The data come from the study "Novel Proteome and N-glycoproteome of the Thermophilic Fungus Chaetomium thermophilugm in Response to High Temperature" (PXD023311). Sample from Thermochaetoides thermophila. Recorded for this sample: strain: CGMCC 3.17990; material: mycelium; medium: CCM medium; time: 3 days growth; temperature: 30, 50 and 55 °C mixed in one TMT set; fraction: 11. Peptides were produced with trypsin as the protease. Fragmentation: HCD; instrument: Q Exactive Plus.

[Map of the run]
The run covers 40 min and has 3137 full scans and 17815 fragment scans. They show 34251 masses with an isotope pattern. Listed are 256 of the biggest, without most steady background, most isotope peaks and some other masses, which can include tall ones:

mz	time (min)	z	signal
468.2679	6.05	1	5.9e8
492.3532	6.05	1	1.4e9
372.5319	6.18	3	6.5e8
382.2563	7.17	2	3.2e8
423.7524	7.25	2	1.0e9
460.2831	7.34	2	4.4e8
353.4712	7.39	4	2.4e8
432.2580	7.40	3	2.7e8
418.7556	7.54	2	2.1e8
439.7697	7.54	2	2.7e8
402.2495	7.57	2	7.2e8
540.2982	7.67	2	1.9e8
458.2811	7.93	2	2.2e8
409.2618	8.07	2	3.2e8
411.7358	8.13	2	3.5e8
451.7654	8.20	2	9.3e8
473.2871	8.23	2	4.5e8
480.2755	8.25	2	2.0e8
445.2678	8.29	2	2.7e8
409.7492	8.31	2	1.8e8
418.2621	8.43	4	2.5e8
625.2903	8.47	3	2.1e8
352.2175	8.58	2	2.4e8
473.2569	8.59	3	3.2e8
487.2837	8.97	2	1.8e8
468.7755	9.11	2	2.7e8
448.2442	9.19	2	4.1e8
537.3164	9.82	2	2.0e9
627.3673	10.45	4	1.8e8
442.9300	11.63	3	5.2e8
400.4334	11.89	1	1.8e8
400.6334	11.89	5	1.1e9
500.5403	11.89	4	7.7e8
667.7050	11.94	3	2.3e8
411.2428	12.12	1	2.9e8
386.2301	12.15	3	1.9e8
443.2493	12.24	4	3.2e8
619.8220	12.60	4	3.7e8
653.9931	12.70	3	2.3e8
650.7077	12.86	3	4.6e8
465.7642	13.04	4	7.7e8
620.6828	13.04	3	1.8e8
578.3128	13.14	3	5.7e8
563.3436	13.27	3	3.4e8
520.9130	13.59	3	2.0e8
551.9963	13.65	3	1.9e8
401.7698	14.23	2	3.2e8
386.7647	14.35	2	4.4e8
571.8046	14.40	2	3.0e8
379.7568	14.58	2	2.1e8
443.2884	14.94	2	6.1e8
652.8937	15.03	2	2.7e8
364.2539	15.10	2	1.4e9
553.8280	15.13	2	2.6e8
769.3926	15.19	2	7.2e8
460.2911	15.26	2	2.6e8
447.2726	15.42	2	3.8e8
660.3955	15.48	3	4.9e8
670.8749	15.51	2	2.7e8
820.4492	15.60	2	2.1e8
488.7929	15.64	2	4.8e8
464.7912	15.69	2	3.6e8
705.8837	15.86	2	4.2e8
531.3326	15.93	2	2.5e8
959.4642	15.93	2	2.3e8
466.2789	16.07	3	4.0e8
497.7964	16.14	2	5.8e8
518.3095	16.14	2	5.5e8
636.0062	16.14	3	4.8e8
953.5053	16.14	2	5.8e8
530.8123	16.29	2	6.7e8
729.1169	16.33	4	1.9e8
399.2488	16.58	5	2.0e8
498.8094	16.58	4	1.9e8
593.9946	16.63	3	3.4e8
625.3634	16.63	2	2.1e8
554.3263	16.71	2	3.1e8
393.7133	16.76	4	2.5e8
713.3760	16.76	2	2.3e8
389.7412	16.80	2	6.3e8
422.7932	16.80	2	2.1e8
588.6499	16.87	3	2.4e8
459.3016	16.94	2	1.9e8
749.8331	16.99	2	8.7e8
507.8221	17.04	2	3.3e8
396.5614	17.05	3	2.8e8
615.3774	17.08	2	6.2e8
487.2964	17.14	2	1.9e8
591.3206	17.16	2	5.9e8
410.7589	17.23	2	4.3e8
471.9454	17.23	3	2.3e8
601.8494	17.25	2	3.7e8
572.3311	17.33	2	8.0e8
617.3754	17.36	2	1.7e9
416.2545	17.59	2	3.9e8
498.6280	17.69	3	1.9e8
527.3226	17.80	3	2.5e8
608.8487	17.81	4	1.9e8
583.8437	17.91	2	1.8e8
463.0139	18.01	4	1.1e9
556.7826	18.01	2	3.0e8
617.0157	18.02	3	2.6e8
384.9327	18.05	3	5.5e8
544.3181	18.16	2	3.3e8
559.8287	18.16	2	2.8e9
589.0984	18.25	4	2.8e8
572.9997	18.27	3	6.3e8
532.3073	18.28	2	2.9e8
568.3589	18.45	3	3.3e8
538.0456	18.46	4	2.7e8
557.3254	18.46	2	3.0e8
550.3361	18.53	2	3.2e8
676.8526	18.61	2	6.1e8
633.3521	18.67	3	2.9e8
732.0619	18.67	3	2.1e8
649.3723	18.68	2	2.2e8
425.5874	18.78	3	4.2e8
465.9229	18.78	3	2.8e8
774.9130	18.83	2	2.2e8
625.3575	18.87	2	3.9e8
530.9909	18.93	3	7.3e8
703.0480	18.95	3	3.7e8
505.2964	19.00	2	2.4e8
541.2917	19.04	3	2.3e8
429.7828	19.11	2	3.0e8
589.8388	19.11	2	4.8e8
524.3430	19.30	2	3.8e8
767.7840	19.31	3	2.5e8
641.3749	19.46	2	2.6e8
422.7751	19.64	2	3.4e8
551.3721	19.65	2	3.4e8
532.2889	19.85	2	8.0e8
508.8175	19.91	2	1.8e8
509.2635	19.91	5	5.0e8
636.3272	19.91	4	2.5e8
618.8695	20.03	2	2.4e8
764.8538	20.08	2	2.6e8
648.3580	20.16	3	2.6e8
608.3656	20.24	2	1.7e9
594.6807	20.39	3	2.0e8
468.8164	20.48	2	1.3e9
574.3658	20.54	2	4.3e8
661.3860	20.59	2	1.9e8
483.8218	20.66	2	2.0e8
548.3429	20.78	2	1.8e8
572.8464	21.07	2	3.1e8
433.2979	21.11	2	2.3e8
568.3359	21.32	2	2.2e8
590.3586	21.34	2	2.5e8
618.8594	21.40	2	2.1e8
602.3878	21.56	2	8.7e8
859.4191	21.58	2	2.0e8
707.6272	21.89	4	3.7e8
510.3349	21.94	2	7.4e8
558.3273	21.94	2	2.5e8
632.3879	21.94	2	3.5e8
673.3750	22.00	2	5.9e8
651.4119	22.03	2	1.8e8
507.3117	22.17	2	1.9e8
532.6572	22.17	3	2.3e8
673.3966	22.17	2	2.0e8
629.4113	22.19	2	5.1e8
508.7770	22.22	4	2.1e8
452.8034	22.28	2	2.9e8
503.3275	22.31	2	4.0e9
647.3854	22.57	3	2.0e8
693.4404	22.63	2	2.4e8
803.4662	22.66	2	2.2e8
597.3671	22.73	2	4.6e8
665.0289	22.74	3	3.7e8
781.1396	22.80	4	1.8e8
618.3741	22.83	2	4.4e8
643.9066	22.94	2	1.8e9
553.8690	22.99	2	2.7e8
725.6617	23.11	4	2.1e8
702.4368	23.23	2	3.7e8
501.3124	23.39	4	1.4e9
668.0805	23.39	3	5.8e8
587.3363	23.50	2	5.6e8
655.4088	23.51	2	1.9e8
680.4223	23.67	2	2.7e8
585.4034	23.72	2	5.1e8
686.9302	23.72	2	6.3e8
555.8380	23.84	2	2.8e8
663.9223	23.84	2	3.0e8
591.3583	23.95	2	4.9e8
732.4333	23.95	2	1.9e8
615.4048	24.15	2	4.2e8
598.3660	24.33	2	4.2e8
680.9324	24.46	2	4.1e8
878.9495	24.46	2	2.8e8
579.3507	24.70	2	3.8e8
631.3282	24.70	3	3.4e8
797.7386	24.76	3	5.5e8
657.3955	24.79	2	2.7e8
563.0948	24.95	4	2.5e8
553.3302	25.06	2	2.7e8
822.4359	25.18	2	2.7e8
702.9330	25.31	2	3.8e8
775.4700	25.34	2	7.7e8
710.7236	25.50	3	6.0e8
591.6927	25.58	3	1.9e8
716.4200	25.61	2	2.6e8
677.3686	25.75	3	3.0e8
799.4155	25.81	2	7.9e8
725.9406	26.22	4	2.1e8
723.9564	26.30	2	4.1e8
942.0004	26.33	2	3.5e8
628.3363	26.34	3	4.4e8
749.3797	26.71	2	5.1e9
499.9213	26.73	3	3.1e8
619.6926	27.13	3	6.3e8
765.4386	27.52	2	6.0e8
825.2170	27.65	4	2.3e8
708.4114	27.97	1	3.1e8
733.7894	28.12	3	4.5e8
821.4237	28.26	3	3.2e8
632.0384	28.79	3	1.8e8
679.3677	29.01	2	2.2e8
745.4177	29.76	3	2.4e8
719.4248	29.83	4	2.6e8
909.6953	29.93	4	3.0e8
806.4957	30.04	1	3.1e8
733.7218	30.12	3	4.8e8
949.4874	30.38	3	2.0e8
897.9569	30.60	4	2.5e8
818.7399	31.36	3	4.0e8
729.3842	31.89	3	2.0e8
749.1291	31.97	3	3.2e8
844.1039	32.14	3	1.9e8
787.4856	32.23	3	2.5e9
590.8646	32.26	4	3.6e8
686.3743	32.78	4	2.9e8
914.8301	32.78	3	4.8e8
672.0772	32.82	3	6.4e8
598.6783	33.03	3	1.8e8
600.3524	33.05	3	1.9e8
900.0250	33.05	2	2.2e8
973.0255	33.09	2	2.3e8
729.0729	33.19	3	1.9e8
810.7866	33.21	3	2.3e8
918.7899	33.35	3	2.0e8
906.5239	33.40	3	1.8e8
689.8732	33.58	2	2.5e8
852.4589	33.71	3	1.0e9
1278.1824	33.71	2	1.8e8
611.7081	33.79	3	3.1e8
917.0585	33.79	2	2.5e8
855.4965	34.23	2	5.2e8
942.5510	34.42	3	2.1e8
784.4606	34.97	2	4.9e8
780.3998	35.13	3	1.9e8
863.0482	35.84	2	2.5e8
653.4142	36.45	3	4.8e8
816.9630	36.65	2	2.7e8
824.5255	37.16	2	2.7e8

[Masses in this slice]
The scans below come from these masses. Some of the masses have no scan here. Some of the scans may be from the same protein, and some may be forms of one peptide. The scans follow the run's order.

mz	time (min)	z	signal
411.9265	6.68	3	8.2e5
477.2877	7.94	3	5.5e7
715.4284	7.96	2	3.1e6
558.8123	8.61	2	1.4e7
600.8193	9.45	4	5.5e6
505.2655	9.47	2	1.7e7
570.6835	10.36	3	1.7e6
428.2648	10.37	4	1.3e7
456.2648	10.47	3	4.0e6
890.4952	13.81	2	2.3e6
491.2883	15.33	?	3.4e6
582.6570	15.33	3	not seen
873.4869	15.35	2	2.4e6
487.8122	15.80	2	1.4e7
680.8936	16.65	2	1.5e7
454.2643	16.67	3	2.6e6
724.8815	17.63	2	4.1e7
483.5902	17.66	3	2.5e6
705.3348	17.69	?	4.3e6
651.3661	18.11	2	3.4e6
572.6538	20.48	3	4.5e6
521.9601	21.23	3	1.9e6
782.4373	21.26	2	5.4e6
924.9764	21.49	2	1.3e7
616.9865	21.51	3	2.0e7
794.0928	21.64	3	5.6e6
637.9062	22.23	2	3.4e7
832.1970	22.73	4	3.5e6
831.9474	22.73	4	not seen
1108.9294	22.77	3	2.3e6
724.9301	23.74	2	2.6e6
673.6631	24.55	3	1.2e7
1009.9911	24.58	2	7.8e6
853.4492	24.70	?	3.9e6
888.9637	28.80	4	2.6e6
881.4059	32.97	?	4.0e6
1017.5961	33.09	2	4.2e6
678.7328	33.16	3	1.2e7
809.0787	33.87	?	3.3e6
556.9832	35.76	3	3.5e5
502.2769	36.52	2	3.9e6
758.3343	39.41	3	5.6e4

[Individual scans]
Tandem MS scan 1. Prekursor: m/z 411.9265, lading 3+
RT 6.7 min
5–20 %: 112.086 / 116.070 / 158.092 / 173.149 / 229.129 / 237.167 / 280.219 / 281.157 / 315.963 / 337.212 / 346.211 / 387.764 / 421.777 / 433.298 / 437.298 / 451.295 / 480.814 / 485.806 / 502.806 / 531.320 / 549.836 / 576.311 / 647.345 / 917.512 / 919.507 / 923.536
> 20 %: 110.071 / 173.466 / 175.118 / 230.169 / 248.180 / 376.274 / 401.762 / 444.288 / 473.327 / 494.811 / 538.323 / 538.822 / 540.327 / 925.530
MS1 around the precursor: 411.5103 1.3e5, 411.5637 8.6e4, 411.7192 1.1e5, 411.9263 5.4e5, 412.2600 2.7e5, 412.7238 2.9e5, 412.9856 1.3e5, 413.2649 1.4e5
What it could be:
1) (tmt)-K(tmt)AGSVSAR, 0.99
Protein: ATP-dependent rRNA helicase rrp3-like protein (CTHT_0035960, G0S731, Chaetomium thermophilum)
Peak annotations:
y1	175.118
y6	576.311
y7	647.345
b4^2+	401.762
b5^2+	451.295
b6^2+	494.811
y1-NH3	158.092
y2-NH3	229.129
b6-H2O^2+	485.806
immonium R-NH3	112.086
intact tag	230.169

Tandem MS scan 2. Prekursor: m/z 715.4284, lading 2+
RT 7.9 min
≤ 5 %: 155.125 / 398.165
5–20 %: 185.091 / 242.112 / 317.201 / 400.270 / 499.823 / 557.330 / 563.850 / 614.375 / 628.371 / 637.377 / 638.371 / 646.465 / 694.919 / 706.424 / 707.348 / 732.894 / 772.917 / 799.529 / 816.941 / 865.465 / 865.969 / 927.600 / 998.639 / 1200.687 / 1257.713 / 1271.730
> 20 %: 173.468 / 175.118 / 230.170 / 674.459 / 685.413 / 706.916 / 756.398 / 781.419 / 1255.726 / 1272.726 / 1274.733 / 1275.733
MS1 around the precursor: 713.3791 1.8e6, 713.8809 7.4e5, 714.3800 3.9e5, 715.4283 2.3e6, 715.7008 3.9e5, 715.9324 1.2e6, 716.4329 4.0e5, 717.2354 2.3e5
What it could be:
1) (tmt)-SK(tmt)PGVAQER, 0.99
Protein: Dolichyl-phosphate-mannose--protein mannosyltransferase (CTHT_0011540, G0S0X1, Chaetomium thermophilum)
Peak annotations:
y1	175.118
y7	756.398
y8^2+	557.330
b1	317.201
b2	674.459
b5	927.600
b6	998.639
b6^2+	499.823
b7^2+	563.850
b8	1255.726
b8^2+	628.371
a2	646.465
precursor-H2O^2+	706.424
precursor-NH3^2+	706.916
intact tag	230.170

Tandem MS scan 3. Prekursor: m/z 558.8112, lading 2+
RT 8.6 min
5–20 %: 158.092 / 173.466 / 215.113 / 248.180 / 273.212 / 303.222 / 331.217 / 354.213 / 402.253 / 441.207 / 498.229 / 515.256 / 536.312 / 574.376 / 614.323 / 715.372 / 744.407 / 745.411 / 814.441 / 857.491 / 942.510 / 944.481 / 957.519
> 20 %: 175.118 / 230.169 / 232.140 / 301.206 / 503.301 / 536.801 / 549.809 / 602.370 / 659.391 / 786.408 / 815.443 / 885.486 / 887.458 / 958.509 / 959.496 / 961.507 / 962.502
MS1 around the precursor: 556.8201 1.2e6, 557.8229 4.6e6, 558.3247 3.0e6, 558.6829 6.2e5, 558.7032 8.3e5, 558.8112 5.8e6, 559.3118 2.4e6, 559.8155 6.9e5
What it could be:
1) (tmt)-TATVGPEGR, 0.99
Protein: Lipoyl synthase, mitochondrial (CTHT_0014790, G0S1T9, Chaetomium thermophilum)
Peak annotations:
y1	175.118
y2	232.140
y5	515.256
y6	614.323
y7	715.372
y8	786.408
b1	331.217
b2	402.253
b3	503.301
b4	602.370
b5	659.391
b7	885.486
b8	942.510
y1-NH3	158.092
y2-NH3	215.113
y4-NH3	441.207
y5-NH3	498.229
a1	303.222
a4	574.376
a7	857.491
precursor-H2O^2+	549.809
intact tag	230.169

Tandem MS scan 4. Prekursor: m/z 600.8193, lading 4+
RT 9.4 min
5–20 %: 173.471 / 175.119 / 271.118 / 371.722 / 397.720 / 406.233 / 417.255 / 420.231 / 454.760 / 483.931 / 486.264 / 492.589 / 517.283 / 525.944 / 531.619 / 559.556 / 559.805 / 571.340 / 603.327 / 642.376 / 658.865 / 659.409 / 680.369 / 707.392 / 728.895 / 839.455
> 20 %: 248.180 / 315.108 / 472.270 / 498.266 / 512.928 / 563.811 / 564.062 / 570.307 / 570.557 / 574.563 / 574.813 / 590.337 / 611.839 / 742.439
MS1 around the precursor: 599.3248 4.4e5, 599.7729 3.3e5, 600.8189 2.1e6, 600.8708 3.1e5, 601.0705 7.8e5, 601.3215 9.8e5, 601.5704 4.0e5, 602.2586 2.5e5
What it could be: no confident match

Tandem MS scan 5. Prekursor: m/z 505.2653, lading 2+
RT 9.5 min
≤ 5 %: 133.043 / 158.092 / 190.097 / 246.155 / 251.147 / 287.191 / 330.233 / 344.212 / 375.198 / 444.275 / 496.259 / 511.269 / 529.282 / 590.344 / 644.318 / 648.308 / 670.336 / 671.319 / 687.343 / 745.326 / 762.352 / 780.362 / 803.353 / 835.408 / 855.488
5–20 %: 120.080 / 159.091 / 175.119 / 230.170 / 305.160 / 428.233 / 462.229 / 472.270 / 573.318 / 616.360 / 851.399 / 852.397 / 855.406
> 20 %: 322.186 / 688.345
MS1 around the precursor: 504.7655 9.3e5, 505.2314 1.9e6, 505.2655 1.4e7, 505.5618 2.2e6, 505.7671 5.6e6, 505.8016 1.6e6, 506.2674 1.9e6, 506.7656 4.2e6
What it could be:
1) (tmt)-GGQTDFR, 0.99
Protein: ATP-dependent RNA helicase DED1 (CTHT_0065070, G0SG53, Chaetomium thermophilum)
Peak annotations:
y1	175.119
y2	322.186
b1	287.191
b2	344.212
b3	472.270
b4	573.318
b5	688.345
b6	835.408
y1-NH3	158.092
y2-NH3	305.160
y5-H2O	648.308
b5-H2O	670.336
b5-NH3	671.319
a3	444.275
precursor-H2O^2+	496.259
immonium F	120.080
intact tag	230.170

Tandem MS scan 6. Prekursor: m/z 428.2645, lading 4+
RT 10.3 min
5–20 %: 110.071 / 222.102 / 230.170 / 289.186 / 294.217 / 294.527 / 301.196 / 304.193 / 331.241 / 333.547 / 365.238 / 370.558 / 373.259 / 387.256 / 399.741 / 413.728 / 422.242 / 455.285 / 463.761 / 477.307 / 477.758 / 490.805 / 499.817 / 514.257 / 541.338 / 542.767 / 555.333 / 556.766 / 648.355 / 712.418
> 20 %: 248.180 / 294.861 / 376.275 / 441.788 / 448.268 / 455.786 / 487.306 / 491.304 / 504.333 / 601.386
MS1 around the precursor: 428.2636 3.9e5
What it could be:
1) (tmt)-K(tmt)WHAQPQK(tmt), 0.99
Protein: 2-nitropropane dioxygenase-like protein (CTHT_0066250, G0SGG5, Chaetomium thermophilum)
Peak annotations:
y1	376.275
y2	504.333
y3	601.386
y3^2+	301.196
b1^2+	294.217
b2^2+	387.256
b3^2+	455.786
b3^3+	304.193
b4^2+	491.304
b5^2+	555.333
b5^3+	370.558
y2-NH3	487.306
y4-NH3	712.418
immonium H	110.071
intact tag	230.170

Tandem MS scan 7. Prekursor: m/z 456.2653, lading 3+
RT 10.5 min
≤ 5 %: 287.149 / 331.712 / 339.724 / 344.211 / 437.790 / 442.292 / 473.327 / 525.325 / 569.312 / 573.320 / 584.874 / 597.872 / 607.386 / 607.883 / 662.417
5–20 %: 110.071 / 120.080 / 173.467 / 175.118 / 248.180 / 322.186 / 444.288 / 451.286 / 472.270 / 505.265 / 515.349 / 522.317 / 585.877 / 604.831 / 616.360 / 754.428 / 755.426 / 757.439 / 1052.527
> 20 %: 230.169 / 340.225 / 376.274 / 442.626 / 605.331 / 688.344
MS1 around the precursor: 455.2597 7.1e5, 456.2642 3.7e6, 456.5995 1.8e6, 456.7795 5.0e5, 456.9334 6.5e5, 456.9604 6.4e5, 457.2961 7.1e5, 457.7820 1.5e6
Compared with scan 5, the neutral mass is about 357.26 Da heavier. Shared peaks include that scan's b2, b3, b4 and b5.
What it could be:
1) (tmt)-GGQTDFRK(tmt), 0.99
Protein: ATP-dependent RNA helicase DED1 (CTHT_0065070, G0SG53, Chaetomium thermophilum)
Peak annotations:
y1	376.274
y3^2+	340.225
b2	344.211
b3	472.270
b4	573.320
b5	688.344
y2-NH3	515.349
y3-NH3	662.417
y3-NH3^2+	331.712
immonium F	120.080
intact tag	230.169

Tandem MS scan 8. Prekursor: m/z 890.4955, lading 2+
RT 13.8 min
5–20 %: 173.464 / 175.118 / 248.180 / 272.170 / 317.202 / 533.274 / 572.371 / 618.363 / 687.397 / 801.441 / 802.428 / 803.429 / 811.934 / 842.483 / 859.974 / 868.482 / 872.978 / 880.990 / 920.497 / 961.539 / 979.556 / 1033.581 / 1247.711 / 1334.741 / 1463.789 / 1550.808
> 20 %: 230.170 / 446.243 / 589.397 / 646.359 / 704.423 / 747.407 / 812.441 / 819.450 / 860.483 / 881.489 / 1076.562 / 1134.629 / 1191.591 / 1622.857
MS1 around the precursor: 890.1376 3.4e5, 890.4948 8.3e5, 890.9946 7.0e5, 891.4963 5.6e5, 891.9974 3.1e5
What it could be: unassigned

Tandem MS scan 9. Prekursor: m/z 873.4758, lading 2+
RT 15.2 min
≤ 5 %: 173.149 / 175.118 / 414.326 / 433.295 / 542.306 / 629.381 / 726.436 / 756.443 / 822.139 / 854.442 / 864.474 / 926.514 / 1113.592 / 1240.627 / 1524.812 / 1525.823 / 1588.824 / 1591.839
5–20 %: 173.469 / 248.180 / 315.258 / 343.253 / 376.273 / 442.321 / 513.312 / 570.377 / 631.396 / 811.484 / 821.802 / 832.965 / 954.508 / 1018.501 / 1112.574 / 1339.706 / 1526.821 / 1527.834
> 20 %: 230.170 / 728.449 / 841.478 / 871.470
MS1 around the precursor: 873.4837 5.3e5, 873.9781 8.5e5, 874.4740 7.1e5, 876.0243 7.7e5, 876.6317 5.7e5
What it could be:
1) (tmt)-IVQGEDM(ox)PPTGK(tmt), 0.99
Protein: ATP-dependent RNA helicase DED1 (CTHT_0065070, G0SG53, Chaetomium thermophilum)
Peak annotations:
y1	376.273
y2	433.295
y4	631.396
y5	728.449
b1	343.253
b2	442.321
b3	570.377
b5	756.443
b6	871.470
b7	1018.501
y6-CH4SO	811.484
y7-CH4SO	926.514
y9-CH4SO	1112.574
y10-CH4SO	1240.627
y11-CH4SO	1339.706
b6-NH3	854.442
b7-CH4SO	954.508
a1	315.258
a2	414.326
precursor-CH4SO^2+	841.478
precursor-H2O^2+	864.474
intact tag	230.170

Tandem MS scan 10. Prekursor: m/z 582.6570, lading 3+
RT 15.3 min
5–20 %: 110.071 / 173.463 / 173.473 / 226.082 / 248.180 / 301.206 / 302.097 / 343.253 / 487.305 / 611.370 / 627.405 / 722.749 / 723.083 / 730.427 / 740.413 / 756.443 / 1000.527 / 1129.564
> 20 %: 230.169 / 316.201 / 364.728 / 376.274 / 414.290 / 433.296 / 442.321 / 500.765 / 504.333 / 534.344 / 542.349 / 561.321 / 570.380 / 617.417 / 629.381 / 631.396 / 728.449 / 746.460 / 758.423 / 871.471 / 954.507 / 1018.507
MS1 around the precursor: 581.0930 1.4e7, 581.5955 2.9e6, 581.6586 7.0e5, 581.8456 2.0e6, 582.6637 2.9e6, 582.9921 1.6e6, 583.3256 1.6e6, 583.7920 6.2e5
Same neutral mass as scan 9, at another charge and at about the same time. Shared peaks include that scan's b3, b5, b6, b7, y1, y2, y4 and y5.
What it could be:
1) (tmt)-IVQGEDM(ox)PPTGK(tmt), 0.90
Protein: ATP-dependent RNA helicase DED1 (CTHT_0065070, G0SG53, Chaetomium thermophilum)
Peak annotations:
y1	376.274
y2	433.296
y3	534.344
y4	631.396
y4^2+	316.201
y5	728.449
y5^2+	364.728
b1	343.253
b2	442.321
b3	570.380
b4	627.405
b5	756.443
b6	871.471
b7	1018.507
b7-CH4SO	954.507
precursor-CH4SO^3+	561.321
internal GED	302.097
intact tag	230.169
Likely co-fragmented peptide: (tmt)-ALQSENQELQK(tmt), charge 3, m/z 582.66; its peaks: b2 414.290, y2 504.333, b3 542.349, y3 617.417, b4 629.381, y4 746.460, b5 758.423, b7 1000.527, b8 1129.564

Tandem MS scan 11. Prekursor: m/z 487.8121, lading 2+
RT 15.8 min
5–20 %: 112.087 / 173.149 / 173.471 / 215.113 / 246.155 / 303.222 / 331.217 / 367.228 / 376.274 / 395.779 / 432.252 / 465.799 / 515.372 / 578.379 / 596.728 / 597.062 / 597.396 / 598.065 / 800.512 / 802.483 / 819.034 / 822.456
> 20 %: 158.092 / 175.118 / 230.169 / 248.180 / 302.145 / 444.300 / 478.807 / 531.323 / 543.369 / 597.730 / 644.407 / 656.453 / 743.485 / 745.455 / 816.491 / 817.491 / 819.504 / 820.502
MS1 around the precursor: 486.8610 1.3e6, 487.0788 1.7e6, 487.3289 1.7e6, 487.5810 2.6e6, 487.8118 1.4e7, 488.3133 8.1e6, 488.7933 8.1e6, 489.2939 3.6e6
What it could be:
1) (tmt)-TLVISGR, 0.99
Protein: 2-nitropropane dioxygenase-like protein (CTHT_0066250, G0SGG5, Chaetomium thermophilum)
Peak annotations:
y1	175.118
y4	432.252
y5	531.323
y6	644.407
b1	331.217
b2	444.300
b3	543.369
b4	656.453
b5	743.485
b6	800.512
y1-NH3	158.092
y2-NH3	215.113
y3-NH3	302.145
a1	303.222
a3	515.372
precursor-H2O^2+	478.807
immonium R-NH3	112.087
intact tag	230.169

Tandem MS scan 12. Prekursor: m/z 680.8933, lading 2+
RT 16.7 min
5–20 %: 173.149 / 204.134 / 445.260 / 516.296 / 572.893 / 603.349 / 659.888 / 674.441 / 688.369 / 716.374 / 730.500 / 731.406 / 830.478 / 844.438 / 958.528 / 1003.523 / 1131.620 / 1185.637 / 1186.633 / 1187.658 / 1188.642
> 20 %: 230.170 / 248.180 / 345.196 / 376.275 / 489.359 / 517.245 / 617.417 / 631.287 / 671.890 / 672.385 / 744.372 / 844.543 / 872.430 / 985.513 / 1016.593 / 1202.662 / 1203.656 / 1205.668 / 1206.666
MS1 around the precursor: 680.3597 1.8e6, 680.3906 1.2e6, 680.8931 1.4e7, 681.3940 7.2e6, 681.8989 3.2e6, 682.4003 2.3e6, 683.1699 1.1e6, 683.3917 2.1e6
What it could be:
1) (tmt)-DGDNLQIK(tmt), 0.99
Protein: Glutathione synthetase (CTHT_0023990, G0S540, Chaetomium thermophilum)
Peak annotations:
y1	376.275
y2	489.359
y3	617.417
y4	730.500
y5	844.543
y7	1016.593
b1	345.196
b3	517.245
b4	631.287
b5	744.372
b6	872.430
b7	985.513
a5	716.374
a6	844.438
precursor-H2O^2+	671.890
precursor-NH3^2+	672.385
intact tag	230.170

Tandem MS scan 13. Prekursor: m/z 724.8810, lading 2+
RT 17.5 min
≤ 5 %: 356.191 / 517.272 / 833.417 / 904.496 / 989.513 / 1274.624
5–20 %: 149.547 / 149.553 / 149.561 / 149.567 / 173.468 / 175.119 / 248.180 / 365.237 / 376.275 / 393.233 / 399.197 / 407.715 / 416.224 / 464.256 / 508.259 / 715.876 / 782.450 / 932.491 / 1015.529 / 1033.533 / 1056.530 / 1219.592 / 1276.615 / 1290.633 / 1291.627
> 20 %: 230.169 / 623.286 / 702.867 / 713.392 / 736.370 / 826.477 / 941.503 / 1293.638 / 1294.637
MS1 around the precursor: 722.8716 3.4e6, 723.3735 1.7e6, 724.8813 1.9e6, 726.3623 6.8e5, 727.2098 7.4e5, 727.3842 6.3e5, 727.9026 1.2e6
What it could be:
1) (tmt)-YDDIPVTPSGR, 0.99
Protein: ATP-dependent RNA helicase DED1 (CTHT_0065070, G0SG53, Chaetomium thermophilum)
Peak annotations:
y1	175.119
y4	416.224
y5	517.272
y7	713.392
y8	826.477
y9	941.503
y10	1056.530
b1	393.233
b2	508.259
b3	623.286
b4	736.370
b5	833.417
b6	932.491
b7	1033.533
y4-NH3	399.197
b7-H2O	1015.529
a1	365.237
a6	904.496
precursor-H2O^2+	715.876
intact tag	230.169

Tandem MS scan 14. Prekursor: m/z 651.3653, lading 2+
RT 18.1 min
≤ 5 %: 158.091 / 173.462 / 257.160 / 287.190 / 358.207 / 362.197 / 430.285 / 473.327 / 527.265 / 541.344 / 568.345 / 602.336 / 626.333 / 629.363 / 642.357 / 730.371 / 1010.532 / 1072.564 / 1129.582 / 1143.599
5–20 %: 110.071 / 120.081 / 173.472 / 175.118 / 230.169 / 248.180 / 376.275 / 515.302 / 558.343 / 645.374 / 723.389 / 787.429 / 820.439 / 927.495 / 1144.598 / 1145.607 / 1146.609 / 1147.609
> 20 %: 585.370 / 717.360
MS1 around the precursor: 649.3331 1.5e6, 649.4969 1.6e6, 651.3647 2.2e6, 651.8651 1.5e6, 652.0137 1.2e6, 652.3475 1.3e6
What it could be:
1) (tmt)-GLDSDPITVR, 0.99
Protein: RNA binding protein (CTHT_0014120, G0S1M4, Chaetomium thermophilum)
Peak annotations:
y1	175.118
y5	585.370
y7	787.429
b1	287.190
b3	515.302
b4	602.336
b5	717.360
b7	927.495
y1-NH3	158.091
y2-NH3	257.160
y3-NH3	358.207
y5-NH3	568.345
b8-H2O	1010.532
precursor-H2O^2+	642.357
intact tag	230.169

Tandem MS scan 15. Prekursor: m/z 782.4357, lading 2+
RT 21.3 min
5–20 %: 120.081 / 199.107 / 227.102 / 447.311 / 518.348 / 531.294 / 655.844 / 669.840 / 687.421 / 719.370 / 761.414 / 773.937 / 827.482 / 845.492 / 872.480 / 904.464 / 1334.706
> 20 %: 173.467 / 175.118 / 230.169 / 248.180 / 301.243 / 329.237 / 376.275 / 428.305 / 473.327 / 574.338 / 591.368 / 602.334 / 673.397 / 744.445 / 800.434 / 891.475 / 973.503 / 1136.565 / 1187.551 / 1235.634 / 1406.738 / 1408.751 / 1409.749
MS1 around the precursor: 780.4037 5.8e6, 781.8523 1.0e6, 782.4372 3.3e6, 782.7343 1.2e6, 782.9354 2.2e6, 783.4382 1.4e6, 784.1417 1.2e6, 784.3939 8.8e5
What it could be:
1) (tmt)-VVYGGADIGSQLR, 0.85
2) anything else, 0.15
Protein: ATP-dependent RNA helicase DED1 (CTHT_0065070, G0SG53, Chaetomium thermophilum)
Peak annotations:
y1	175.118
y6	673.397
y10	973.503
y11	1136.565
y12	1235.634
b1	329.237
b2	428.305
b3	591.368
b7	891.475
a1	301.243
intact tag	230.169

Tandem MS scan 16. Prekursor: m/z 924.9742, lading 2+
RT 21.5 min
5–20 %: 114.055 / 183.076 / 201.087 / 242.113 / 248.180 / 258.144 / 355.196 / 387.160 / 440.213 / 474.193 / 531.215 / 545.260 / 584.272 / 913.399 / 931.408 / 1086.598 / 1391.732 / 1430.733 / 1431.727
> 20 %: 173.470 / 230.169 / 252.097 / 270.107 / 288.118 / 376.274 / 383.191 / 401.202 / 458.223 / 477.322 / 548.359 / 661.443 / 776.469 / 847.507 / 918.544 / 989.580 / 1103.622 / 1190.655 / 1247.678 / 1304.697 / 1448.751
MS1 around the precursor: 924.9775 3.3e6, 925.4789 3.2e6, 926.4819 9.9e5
What it could be:
1) (ac)-ASSLGSGGSNAAADLATK(tmt), 0.99
Protein: Putative mitochondrial outer membrane beta-barrel protein (CTHT_0046540, G0S9N6, Chaetomium thermophilum)
Peak annotations:
y1	376.274
y2	477.322
y3	548.359
y4	661.443
y5	776.469
y6	847.507
y7	918.544
y8	989.580
y9	1103.622
y10	1190.655
y11	1247.678
y12	1304.697
y13	1391.732
y14	1448.751
b1	114.055
b2	201.087
b3	288.118
b4	401.202
b5	458.223
b6	545.260
b11	931.408
y9-NH3	1086.598
y14-H2O	1430.733
y14-NH3	1431.727
b2-H2O	183.076
b3-H2O	270.107
b4-H2O	383.191
b5-H2O	440.213
b7-H2O	584.272
b11-H2O	913.399
internal SLG	258.144
intact tag	230.169

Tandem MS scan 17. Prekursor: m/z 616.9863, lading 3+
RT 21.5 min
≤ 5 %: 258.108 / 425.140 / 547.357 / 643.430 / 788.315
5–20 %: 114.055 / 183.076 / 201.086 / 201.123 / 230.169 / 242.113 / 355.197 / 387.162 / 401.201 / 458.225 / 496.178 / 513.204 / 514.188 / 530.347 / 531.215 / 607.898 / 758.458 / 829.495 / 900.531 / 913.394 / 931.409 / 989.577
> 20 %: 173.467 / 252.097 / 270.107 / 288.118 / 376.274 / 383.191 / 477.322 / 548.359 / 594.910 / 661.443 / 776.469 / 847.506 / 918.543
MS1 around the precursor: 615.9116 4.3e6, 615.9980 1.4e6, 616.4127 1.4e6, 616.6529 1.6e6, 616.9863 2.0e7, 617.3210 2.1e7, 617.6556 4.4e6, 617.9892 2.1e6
The same neutral mass as scan 16, at another charge and at about the same time. Recurring here: that scan's y1, y2, y3, y4, y5, y6, y7 and y8.
What it could be:
1) (ac)-ASSLGSGGSNAAADLATK(tmt), 0.99
Protein: Putative mitochondrial outer membrane beta-barrel protein (CTHT_0046540, G0S9N6, Chaetomium thermophilum)
Peak annotations:
y1	376.274
y2	477.322
y3	548.359
y4	661.443
y5	776.469
y6	847.506
y7	918.543
y8	989.577
b1	114.055
b2	201.086
b3	288.118
b4	401.201
b5	458.225
b11	931.409
y3-H2O	530.347
y4-H2O	643.430
y5-H2O	758.458
y6-H2O	829.495
y7-H2O	900.531
b2-H2O	183.076
b3-H2O	270.107
b4-H2O	383.191
b11-H2O	913.394
internal SL	201.123
internal AAD	258.108
intact tag	230.169

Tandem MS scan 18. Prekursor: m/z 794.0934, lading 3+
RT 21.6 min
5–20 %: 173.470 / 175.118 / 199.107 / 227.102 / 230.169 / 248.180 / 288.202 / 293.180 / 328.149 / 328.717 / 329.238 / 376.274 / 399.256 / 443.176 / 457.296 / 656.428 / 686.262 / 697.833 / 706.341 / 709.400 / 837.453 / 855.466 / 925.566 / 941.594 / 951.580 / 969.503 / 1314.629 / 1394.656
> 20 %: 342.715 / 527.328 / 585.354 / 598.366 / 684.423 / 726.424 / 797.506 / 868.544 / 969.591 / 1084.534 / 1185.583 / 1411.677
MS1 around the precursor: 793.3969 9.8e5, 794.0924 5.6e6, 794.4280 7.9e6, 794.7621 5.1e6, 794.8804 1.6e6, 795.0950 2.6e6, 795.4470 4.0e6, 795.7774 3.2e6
What it could be:
1) (tmt)-VQQVLATPETDNEQAPAALR, 0.99
Protein: Glutathione synthetase (CTHT_0023990, G0S540, Chaetomium thermophilum)
Peak annotations:
y1	175.118
y2	288.202
y5	527.328
y6	598.366
y7	726.424
y8	855.466
y9	969.503
y10	1084.534
y11	1185.583
y12	1314.629
y13	1411.677
y13^2+	706.341
b1	329.238
b2	457.296
b3	585.354
b4	684.423
b5	797.506
b6	868.544
b7	969.591
y7-NH3	709.400
y8-H2O	837.453
y13-NH3	1394.656
y13-NH3^2+	697.833
b7-H2O	951.580
a4	656.428
a7	941.594
internal TP	199.107
internal PE	227.102
internal TPE	328.149
internal PETD	443.176
internal PETDNE	686.262
intact tag	230.169

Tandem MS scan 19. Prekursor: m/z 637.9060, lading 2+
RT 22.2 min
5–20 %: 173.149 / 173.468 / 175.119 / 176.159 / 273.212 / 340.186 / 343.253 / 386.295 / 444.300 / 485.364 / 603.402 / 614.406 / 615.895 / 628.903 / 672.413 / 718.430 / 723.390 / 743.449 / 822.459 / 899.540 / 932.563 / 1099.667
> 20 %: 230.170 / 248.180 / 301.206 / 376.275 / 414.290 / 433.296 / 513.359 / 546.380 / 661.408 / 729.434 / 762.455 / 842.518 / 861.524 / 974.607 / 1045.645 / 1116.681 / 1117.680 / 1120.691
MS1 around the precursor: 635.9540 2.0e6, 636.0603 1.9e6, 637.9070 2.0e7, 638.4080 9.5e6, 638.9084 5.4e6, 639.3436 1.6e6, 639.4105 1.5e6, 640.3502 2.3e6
What it could be:
1) (tmt)-LASLDGIK(tmt), 0.40
2) (tmt)-LASLDIGK(tmt), 0.20
3) anything else, 0.40
Protein: Septation initiation network scaffold protein cdc11 (CTHT_0006990, G0RYK2, Chaetomium thermophilum), if the peptide is right
Peak annotations for the leading candidate:
y1	376.275
y3	546.380
y4	661.408
y6	861.524
y7	932.563
b1	343.253
b2	414.290
b4	614.406
b5	729.434
b7	899.540
a2	386.295
precursor-H2O^2+	628.903
intact tag	230.170

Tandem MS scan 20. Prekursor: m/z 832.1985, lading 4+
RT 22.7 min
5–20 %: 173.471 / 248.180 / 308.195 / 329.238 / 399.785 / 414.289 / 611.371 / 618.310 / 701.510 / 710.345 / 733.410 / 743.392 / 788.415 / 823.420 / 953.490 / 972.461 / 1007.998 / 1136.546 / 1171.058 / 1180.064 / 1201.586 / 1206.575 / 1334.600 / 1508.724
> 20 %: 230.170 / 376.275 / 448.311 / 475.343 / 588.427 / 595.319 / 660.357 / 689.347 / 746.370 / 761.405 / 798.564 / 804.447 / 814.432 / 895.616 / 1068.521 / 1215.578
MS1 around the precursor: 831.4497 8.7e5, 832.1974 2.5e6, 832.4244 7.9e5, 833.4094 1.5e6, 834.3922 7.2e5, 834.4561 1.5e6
What it could be:
1) (tmt)-DLC(cam)AGPEQDDAQQK(tmt)QESAPPLLVK(tmt) as its M+1 isotope, 0.99
Protein: Multifunctional tryptophan biosynthesis protein (CTHT_0070860, G0SFH6, Chaetomium thermophilum)
Peak annotations:
y1	376.275
y2	475.343
y3	588.427
y4	701.510
y5	798.564
y5^2+	399.785
y6	895.616
y6^2+	448.311
b3	618.310
b4	689.347
b5	746.370
b7	972.461
b14^2+	1007.998
b16^2+	1136.546
b17^2+	1180.064
b18^2+	1215.578
b17-H2O^2+	1171.058
b18-H2O^2+	1206.575
internal PPL	308.195
intact tag	230.170

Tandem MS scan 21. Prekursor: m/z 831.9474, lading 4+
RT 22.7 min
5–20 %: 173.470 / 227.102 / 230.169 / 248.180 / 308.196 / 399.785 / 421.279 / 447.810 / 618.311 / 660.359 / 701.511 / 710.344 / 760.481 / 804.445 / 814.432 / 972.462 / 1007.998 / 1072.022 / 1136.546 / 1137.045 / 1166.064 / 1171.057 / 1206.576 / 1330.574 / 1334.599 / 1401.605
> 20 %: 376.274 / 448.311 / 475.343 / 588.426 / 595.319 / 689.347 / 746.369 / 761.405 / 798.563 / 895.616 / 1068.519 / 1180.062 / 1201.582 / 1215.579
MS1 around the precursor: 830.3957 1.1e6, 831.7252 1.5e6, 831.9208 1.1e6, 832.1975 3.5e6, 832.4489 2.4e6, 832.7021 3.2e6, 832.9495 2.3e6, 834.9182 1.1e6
What it could be:
1) (tmt)-DLC(cam)AGPEQDDAQQK(tmt)QESAPPLLVK(tmt), 0.99
Protein: Multifunctional tryptophan biosynthesis protein (CTHT_0070860, G0SFH6, Chaetomium thermophilum)
Peak annotations:
y1	376.274
y2	475.343
y3	588.426
y4	701.511
y5	798.563
y5^2+	399.785
y6	895.616
y6^2+	448.311
b3	618.311
b4	689.347
b5	746.369
b7	972.462
b10	1330.574
b11	1401.605
b14^2+	1007.998
b15^2+	1072.022
b16^2+	1136.546
b17^2+	1180.062
b18^2+	1215.579
b17-H2O^2+	1171.057
b18-H2O^2+	1206.576
internal PE	227.102
internal PPL	308.196
internal PPLL	421.279
intact tag	230.169
b16^2+ isotope	1137.045

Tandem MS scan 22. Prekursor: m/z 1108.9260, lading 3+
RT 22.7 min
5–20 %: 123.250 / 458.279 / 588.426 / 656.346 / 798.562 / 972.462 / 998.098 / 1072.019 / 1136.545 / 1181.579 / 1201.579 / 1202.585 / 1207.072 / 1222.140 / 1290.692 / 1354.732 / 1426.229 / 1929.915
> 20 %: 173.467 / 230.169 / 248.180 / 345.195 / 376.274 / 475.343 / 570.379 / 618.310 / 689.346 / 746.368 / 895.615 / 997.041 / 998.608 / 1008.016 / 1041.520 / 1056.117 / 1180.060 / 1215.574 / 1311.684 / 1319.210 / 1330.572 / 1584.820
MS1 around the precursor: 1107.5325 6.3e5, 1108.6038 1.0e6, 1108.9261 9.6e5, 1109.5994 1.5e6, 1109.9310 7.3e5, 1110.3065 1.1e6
The same neutral mass as scan 21, in a different charge state and at about the same time. Shared peaks include that scan's b15^2+, b16^2+, b17^2+, y1, y2, y3, y5 and y6.
What it could be:
1) (tmt)-DLC(cam)AGPEQDDAQQK(tmt)QESAPPLLVK(tmt), 0.99
Protein: Multifunctional tryptophan biosynthesis protein (CTHT_0070860, G0SFH6, Chaetomium thermophilum)
Peak annotations:
y1	376.274
y2	475.343
y3	588.426
y5	798.562
y6	895.615
y14^2+	998.098
b1	345.195
b2	458.279
b3	618.310
b4	689.346
b5	746.368
b7	972.462
b10	1330.572
b15^2+	1072.019
b16^2+	1136.545
b17^2+	1180.060
b18-NH3^2+	1207.072
intact tag	230.169
y14^2+ isotope	998.608

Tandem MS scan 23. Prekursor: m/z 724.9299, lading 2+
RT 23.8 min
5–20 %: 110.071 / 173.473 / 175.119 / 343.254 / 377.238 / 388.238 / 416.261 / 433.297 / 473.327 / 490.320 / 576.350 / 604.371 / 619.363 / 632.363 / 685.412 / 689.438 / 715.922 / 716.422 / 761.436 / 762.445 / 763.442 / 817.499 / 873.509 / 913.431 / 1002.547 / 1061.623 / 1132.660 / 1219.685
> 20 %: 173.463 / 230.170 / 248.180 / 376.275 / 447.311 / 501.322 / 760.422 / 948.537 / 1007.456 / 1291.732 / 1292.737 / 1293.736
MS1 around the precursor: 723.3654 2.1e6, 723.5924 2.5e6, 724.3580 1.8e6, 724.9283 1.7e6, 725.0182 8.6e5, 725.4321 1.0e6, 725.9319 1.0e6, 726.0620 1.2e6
What it could be:
1) (tmt)-SALMQLEAK(tmt), 0.99
Protein: Uncharacterized protein (CTHT_0017370, G0S2I7, Chaetomium thermophilum)
Peak annotations:
y1	376.275
y2	447.311
y3	576.350
y4	689.438
y5	817.499
y6	948.537
y7	1061.623
y8	1132.660
b2	388.238
b3	501.322
b4	632.363
b5	760.422
b6	873.509
b7	1002.547
a3	473.327
a4	604.371
precursor-H2O^2+	715.922
precursor-NH3^2+	716.422
intact tag	230.170

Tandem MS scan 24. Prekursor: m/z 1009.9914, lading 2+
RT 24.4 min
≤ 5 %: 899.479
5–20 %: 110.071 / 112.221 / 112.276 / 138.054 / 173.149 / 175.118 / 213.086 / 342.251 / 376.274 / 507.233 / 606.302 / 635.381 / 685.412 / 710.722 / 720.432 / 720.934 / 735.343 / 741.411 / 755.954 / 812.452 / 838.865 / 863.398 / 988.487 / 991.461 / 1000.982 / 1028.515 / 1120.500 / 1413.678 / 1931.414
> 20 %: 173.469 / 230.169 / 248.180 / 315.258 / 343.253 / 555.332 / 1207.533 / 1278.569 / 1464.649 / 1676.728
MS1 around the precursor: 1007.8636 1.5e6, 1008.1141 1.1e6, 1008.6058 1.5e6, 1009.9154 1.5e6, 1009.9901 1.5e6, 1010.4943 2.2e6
What it could be:
1) (tmt)-LPDWASEQQEVTC(cam)AR, 0.99
Protein: Dolichyl-phosphate-mannose--protein mannosyltransferase (CTHT_0011540, G0S0X1, Chaetomium thermophilum)
Peak annotations:
y1	175.118
y4	507.233
y5	606.302
y6	735.343
y7	863.398
y8	991.461
y9	1120.500
y10	1207.533
y11	1278.569
y12	1464.649
y14	1676.728
y14^2+	838.865
b1	343.253
b3	555.332
b4	741.411
b5	812.452
b6	899.479
b7	1028.515
b10	1413.678
a1	315.258
precursor-H2O^2+	1000.982
internal PD	213.086
intact tag	230.169

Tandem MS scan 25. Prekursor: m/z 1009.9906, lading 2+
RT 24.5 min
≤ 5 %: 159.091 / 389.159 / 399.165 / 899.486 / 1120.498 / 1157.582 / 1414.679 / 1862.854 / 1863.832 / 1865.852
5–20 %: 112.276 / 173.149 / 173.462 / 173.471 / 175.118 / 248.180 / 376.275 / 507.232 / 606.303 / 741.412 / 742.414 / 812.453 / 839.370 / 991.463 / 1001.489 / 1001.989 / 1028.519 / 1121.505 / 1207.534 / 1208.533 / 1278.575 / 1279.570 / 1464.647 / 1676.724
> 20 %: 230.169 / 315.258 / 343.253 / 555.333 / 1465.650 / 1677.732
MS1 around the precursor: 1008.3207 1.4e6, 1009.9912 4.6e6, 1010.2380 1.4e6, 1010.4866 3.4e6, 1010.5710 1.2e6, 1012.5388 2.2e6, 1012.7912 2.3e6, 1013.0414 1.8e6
Same precursor as scan 24 and at about the same time. The peaks in common include that scan's y4, y5, y8, y9, y10, y11, y12 and y14.
What it could be:
1) (tmt)-LPDWASEQQEVTC(cam)AR, 0.99
Protein: Dolichyl-phosphate-mannose--protein mannosyltransferase (CTHT_0011540, G0S0X1, Chaetomium thermophilum)
Peak annotations:
y1	175.118
y4	507.232
y5	606.303
y8	991.463
y9	1120.498
y10	1207.534
y11	1278.575
y12	1464.647
y14	1676.724
b1	343.253
b3	555.333
b4	741.412
b5	812.453
b6	899.486
b7	1028.519
y3-NH3	389.159
a1	315.258
precursor-NH3^2+	1001.489
internal PDW	399.165
immonium W	159.091
intact tag	230.169
precursor-NH3^2+ isotope	1001.989
y9 isotope	1121.505
y10 isotope	1208.533

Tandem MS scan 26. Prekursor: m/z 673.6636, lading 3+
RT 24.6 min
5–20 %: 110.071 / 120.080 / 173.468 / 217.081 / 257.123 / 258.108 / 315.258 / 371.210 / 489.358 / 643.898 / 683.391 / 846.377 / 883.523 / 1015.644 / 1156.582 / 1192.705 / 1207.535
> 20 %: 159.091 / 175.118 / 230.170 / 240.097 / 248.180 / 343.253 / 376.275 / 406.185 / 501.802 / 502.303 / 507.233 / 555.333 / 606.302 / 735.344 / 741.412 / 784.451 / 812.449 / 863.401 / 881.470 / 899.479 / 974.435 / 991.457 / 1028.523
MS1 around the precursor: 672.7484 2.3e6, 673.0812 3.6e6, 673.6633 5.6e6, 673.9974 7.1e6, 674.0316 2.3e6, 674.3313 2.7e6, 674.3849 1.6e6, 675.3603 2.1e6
Same neutral mass as scan 24, at another charge and at about the same time. Shared peaks include that scan's b7, y1, y4, y5, y6, y7, y8 and y10.
What it could be:
1) (tmt)-LPDWASEQQEVTC(cam)AR, 0.99
Protein: Dolichyl-phosphate-mannose--protein mannosyltransferase (CTHT_0011540, G0S0X1, Chaetomium thermophilum)
Peak annotations:
y1	175.118
y3	406.185
y4	507.233
y5	606.302
y6	735.344
y7	863.401
y8	991.457
y10	1207.535
b1	343.253
b3	555.333
b4	741.412
b5	812.449
b6	899.479
b7	1028.523
b8	1156.582
y7-NH3	846.377
y8-NH3	974.435
b6-H2O	881.470
a1	315.258
a5	784.451
internal SE	217.081
internal EQ-H2O	240.097
internal QQ	257.123
internal EQ	258.108
immonium W	159.091
intact tag	230.170

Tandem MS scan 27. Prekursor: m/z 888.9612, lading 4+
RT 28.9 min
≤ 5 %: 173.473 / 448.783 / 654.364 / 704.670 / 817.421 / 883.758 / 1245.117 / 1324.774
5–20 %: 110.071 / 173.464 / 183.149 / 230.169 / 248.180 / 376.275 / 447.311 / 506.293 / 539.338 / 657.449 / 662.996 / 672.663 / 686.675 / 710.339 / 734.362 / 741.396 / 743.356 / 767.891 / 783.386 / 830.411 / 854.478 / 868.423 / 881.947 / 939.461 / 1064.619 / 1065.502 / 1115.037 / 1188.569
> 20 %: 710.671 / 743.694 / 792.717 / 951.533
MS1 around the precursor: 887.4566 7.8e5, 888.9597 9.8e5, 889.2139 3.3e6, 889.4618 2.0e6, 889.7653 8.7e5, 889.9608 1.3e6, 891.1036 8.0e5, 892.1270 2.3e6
What it could be:
1) (tmt)-PK(tmt)PDDYSSEGVEDHDVFLLPISDYK(tmt), 0.99
Protein: Dolichyl-phosphate-mannose--protein mannosyltransferase (CTHT_0011540, G0S0X1, Chaetomium thermophilum)
Peak annotations:
y1	376.275
y2	539.338
y3	654.364
y4	741.396
y5	854.478
y6	951.533
y7	1064.619
y9	1324.774
b4^2+	448.783
b5^2+	506.293
b10^2+	767.891
b11^2+	817.421
b12^2+	881.947
b13^2+	939.461
b15^2+	1065.502
b15^3+	710.671
b16^2+	1115.037
b16^3+	743.694
b17^2+	1188.569
b17^3+	792.717
b18^2+	1245.117
b18^3+	830.411
immonium H	110.071
intact tag	230.169

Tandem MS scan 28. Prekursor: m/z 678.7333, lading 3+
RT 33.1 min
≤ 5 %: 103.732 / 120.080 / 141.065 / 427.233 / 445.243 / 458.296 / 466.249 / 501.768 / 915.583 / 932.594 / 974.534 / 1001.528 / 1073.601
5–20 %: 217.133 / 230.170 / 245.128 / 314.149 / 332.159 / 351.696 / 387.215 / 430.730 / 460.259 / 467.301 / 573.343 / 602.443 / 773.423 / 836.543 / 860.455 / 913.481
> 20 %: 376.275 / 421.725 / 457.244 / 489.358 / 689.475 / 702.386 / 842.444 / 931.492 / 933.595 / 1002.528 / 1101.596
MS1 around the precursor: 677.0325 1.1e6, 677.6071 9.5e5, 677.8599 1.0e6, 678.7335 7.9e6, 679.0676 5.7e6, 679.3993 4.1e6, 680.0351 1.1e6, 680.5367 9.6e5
What it could be:
1) (tmt)-TELEASAAVPFSLLK(tmt), 0.99
Protein: Putative mitochondrial outer membrane beta-barrel protein (CTHT_0046540, G0S9N6, Chaetomium thermophilum)
Peak annotations:
y1	376.275
y2	489.358
y3	602.443
y4	689.475
y5	836.543
y6	933.595
y6^2+	467.301
b2	460.259
b3	573.343
b4	702.386
b5	773.423
b6	860.455
b7	931.492
b8	1002.528
b9	1101.596
y6-H2O	915.583
y6-H2O^2+	458.296
b6-H2O	842.444
b7-H2O	913.481
a8	974.534
a9	1073.601
internal PF-CO	217.133
internal PF	245.128
internal PFS-H2O	314.149
internal PFS	332.159
internal PFSL	445.243
immonium F	120.080
intact tag	230.170

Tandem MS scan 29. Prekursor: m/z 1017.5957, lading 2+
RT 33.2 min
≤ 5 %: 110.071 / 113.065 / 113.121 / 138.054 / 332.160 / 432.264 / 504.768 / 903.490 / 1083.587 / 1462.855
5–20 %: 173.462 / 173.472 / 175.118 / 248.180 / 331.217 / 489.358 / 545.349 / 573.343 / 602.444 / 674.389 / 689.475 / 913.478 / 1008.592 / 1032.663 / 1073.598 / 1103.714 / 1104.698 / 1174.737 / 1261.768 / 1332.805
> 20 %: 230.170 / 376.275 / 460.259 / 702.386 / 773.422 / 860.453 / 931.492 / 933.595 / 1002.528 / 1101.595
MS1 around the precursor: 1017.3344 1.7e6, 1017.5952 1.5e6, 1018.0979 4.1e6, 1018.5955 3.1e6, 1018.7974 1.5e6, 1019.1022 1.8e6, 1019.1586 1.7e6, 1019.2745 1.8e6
The same neutral mass as scan 28, at another charge and at about the same time. Shared peaks include scan 28's b7, b8, b9, y1, y2, y3, y4 and y6.
What it could be:
1) (tmt)-TELEASAAVPFSLLK(tmt), 0.99
Protein: Putative mitochondrial outer membrane beta-barrel protein (CTHT_0046540, G0S9N6, Chaetomium thermophilum)
Peak annotations:
y1	376.275
y2	489.358
y3	602.444
y4	689.475
y6	933.595
y7	1032.663
y9	1174.737
y10	1261.768
y11	1332.805
b1	331.217
b2	460.259
b3	573.343
b4	702.386
b5	773.422
b6	860.453
b7	931.492
b8	1002.528
b9	1101.595
b7-H2O	913.478
b9-H2O	1083.587
a2	432.264
a3	545.349
a4	674.389
a9	1073.598
precursor-H2O^2+	1008.592
internal PFS	332.160
intact tag	230.170

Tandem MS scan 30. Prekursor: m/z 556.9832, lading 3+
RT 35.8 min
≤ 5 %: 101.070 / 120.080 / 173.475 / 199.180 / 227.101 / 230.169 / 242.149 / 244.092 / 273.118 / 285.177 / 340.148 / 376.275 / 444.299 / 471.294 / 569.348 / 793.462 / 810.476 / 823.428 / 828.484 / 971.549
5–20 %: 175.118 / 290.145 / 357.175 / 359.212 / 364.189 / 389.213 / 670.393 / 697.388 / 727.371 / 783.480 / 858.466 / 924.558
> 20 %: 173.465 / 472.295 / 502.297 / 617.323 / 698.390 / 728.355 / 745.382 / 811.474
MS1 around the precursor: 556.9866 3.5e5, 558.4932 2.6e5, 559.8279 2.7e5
What it could be:
1) (tmt)-ELPELIQDLVDR, 0.99
Protein: Uncharacterized protein (CTHT_0019870, G0S368, Chaetomium thermophilum)
Peak annotations:
y1	175.118
y2	290.145
y3	389.213
y4	502.297
y5	617.323
y6	745.382
y7	858.466
y8	971.549
b1	359.212
b2	472.295
b3	569.348
b4	698.390
b5	811.474
b6	924.558
y2-NH3	273.118
y6-H2O	727.371
y6-NH3	728.355
y6-H2O^2+	364.189
b5-H2O	793.462
a2	444.299
a4	670.393
a5	783.480
internal PE	227.101
internal IQ	242.149
internal QD	244.092
internal IQD	357.175
immonium Q	101.070
intact tag	230.169

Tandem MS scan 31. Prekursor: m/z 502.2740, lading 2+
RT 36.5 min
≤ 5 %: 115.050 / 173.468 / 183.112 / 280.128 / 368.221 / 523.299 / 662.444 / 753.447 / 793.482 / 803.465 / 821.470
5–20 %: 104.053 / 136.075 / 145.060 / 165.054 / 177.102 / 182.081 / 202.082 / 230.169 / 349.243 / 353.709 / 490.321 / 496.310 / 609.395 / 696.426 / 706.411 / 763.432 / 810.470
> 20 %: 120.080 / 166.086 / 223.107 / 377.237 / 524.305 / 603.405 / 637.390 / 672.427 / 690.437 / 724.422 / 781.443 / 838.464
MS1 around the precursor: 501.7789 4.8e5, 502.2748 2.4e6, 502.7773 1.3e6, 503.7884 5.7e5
What it could be:
1) (tmt)-FFLSGGF, 0.99
Protein: ATP synthase subunit delta, mitochondrial (CTHT_0024170, G0S5B0, Chaetomium thermophilum)
Peak annotations:
y1	166.086
y2	223.107
y3	280.128
b1	377.237
b2	524.305
b3	637.390
b4	724.422
b5	781.443
b6	838.464
b4-H2O	706.411
b5-H2O	763.432
a1	349.243
a2	496.310
a3	609.395
a4	696.426
a5	753.447
a6	810.470
internal GG	115.050
internal SG	145.060
internal SGG	202.082
immonium F	120.080
intact tag	230.169

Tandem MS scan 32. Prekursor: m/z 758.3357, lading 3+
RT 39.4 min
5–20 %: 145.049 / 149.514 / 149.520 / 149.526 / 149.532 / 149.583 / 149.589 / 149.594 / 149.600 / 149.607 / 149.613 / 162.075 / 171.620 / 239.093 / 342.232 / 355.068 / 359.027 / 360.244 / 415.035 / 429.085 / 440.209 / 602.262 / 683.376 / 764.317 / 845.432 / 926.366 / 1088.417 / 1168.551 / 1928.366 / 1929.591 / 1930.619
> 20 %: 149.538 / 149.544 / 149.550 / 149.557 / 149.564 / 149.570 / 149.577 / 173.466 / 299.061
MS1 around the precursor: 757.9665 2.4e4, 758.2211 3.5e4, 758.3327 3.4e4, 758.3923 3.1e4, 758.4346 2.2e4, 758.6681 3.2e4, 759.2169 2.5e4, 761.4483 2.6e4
What it could be: no peptide assigned

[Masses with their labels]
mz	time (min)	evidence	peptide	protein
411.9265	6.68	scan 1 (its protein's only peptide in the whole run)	(tmt)-K(tmt)AGSVSAR	ATP-dependent rRNA helicase rrp3-like protein (G0S731) (rests on one peptide)
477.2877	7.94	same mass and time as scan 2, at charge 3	(tmt)-SK(tmt)PGVAQER	Dolichyl-phosphate-mannose--protein mannosyltransferase (G0S0X1)
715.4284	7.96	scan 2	(tmt)-SK(tmt)PGVAQER	Dolichyl-phosphate-mannose--protein mannosyltransferase (G0S0X1)
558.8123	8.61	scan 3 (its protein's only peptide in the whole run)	(tmt)-TATVGPEGR	Lipoyl synthase, mitochondrial (G0S1T9) (rests on one peptide)
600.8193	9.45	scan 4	no label	-
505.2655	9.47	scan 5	(tmt)-GGQTDFR	ATP-dependent RNA helicase DED1 (G0SG53)
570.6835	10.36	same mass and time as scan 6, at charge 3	(tmt)-K(tmt)WHAQPQK(tmt)	2-nitropropane dioxygenase-like protein (G0SGG5)
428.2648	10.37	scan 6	(tmt)-K(tmt)WHAQPQK(tmt)	2-nitropropane dioxygenase-like protein (G0SGG5)
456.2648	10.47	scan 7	(tmt)-GGQTDFRK(tmt)	ATP-dependent RNA helicase DED1 (G0SG53)
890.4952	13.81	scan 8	no label	-
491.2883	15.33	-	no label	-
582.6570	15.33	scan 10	(tmt)-IVQGEDM(ox)PPTGK(tmt)	ATP-dependent RNA helicase DED1 (G0SG53)
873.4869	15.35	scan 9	(tmt)-IVQGEDM(ox)PPTGK(tmt)	ATP-dependent RNA helicase DED1 (G0SG53)
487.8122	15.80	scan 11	(tmt)-TLVISGR	2-nitropropane dioxygenase-like protein (G0SGG5)
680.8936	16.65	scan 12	(tmt)-DGDNLQIK(tmt)	Glutathione synthetase (G0S540)
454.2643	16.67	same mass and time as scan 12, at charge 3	(tmt)-DGDNLQIK(tmt)	Glutathione synthetase (G0S540)
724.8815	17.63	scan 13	(tmt)-YDDIPVTPSGR	ATP-dependent RNA helicase DED1 (G0SG53)
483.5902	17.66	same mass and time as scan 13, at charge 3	(tmt)-YDDIPVTPSGR	ATP-dependent RNA helicase DED1 (G0SG53)
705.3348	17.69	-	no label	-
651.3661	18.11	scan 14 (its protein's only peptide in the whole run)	(tmt)-GLDSDPITVR	RNA binding protein (G0S1M4) (rests on one peptide)
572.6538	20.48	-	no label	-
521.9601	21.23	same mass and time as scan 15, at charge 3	(tmt)-VVYGGADIGSQLR	ATP-dependent RNA helicase DED1 (G0SG53)
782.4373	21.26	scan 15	(tmt)-VVYGGADIGSQLR	ATP-dependent RNA helicase DED1 (G0SG53)
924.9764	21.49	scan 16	(ac)-ASSLGSGGSNAAADLATK(tmt)	Putative mitochondrial outer membrane beta-barrel protein (G0S9N6)
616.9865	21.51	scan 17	(ac)-ASSLGSGGSNAAADLATK(tmt)	Putative mitochondrial outer membrane beta-barrel protein (G0S9N6)
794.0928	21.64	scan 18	(tmt)-VQQVLATPETDNEQAPAALR	Glutathione synthetase (G0S540)
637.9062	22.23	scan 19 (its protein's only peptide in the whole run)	(tmt)-LASLDGIK(tmt) (only a guess)	Septation initiation network scaffold protein cdc11 (G0RYK2), if the peptide is right (rests on one peptide)
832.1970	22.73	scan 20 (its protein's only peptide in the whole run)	(tmt)-DLC(cam)AGPEQDDAQQK(tmt)QESAPPLLVK(tmt) as its M+1 isotope	Multifunctional tryptophan biosynthesis protein (G0SFH6) (rests on one peptide)
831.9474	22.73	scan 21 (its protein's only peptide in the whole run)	(tmt)-DLC(cam)AGPEQDDAQQK(tmt)QESAPPLLVK(tmt)	Multifunctional tryptophan biosynthesis protein (G0SFH6) (rests on one peptide)
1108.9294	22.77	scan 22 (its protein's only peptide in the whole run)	(tmt)-DLC(cam)AGPEQDDAQQK(tmt)QESAPPLLVK(tmt)	Multifunctional tryptophan biosynthesis protein (G0SFH6) (rests on one peptide)
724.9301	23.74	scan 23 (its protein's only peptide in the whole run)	(tmt)-SALMQLEAK(tmt)	Uncharacterized protein (G0S2I7) (rests on one peptide)
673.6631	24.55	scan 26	(tmt)-LPDWASEQQEVTC(cam)AR	Dolichyl-phosphate-mannose--protein mannosyltransferase (G0S0X1)
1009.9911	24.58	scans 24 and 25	(tmt)-LPDWASEQQEVTC(cam)AR	Dolichyl-phosphate-mannose--protein mannosyltransferase (G0S0X1)
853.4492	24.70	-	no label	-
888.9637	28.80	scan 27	(tmt)-PK(tmt)PDDYSSEGVEDHDVFLLPISDYK(tmt)	Dolichyl-phosphate-mannose--protein mannosyltransferase (G0S0X1)
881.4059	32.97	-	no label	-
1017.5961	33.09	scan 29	(tmt)-TELEASAAVPFSLLK(tmt)	Putative mitochondrial outer membrane beta-barrel protein (G0S9N6)
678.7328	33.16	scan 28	(tmt)-TELEASAAVPFSLLK(tmt)	Putative mitochondrial outer membrane beta-barrel protein (G0S9N6)
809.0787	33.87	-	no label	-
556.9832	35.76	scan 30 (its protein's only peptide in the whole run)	(tmt)-ELPELIQDLVDR	Uncharacterized protein (G0S368) (rests on one peptide)
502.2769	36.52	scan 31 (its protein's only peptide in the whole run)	(tmt)-FFLSGGF	ATP synthase subunit delta, mitochondrial (G0S5B0) (rests on one peptide)
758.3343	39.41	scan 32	no label	-

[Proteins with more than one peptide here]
- Scans 2, 24, 25, 26 and 27: 3 peptides of Dolichyl-phosphate-mannose--protein mannosyltransferase (CTHT_0011540, G0S0X1, Chaetomium thermophilum). These scans cover residues 33-57, 477-485 and 511-525 of its 959 residues.
- Scans 5, 7, 9, 10, 13 and 15: 5 peptides of ATP-dependent RNA helicase DED1 (CTHT_0065070, G0SG53, Chaetomium thermophilum). These scans cover residues 162-172, 296-308, 361-372 and 594-601 of its 658 residues.
- Scans 6 and 11: 2 peptides of 2-nitropropane dioxygenase-like protein (CTHT_0066250, G0SGG5, Chaetomium thermophilum). These scans cover residues 257-263 and 275-282 of its 352 residues.
- Scans 12 and 18: 2 peptides of Glutathione synthetase (CTHT_0023990, G0S540, Chaetomium thermophilum). These scans cover residues 140-147 and 331-350 of its 508 residues.
- Scans 16, 17, 28 and 29: 2 peptides of Putative mitochondrial outer membrane beta-barrel protein (CTHT_0046540, G0S9N6, Chaetomium thermophilum). These scans cover residues 2-19 and 313-327 of its 510 residues.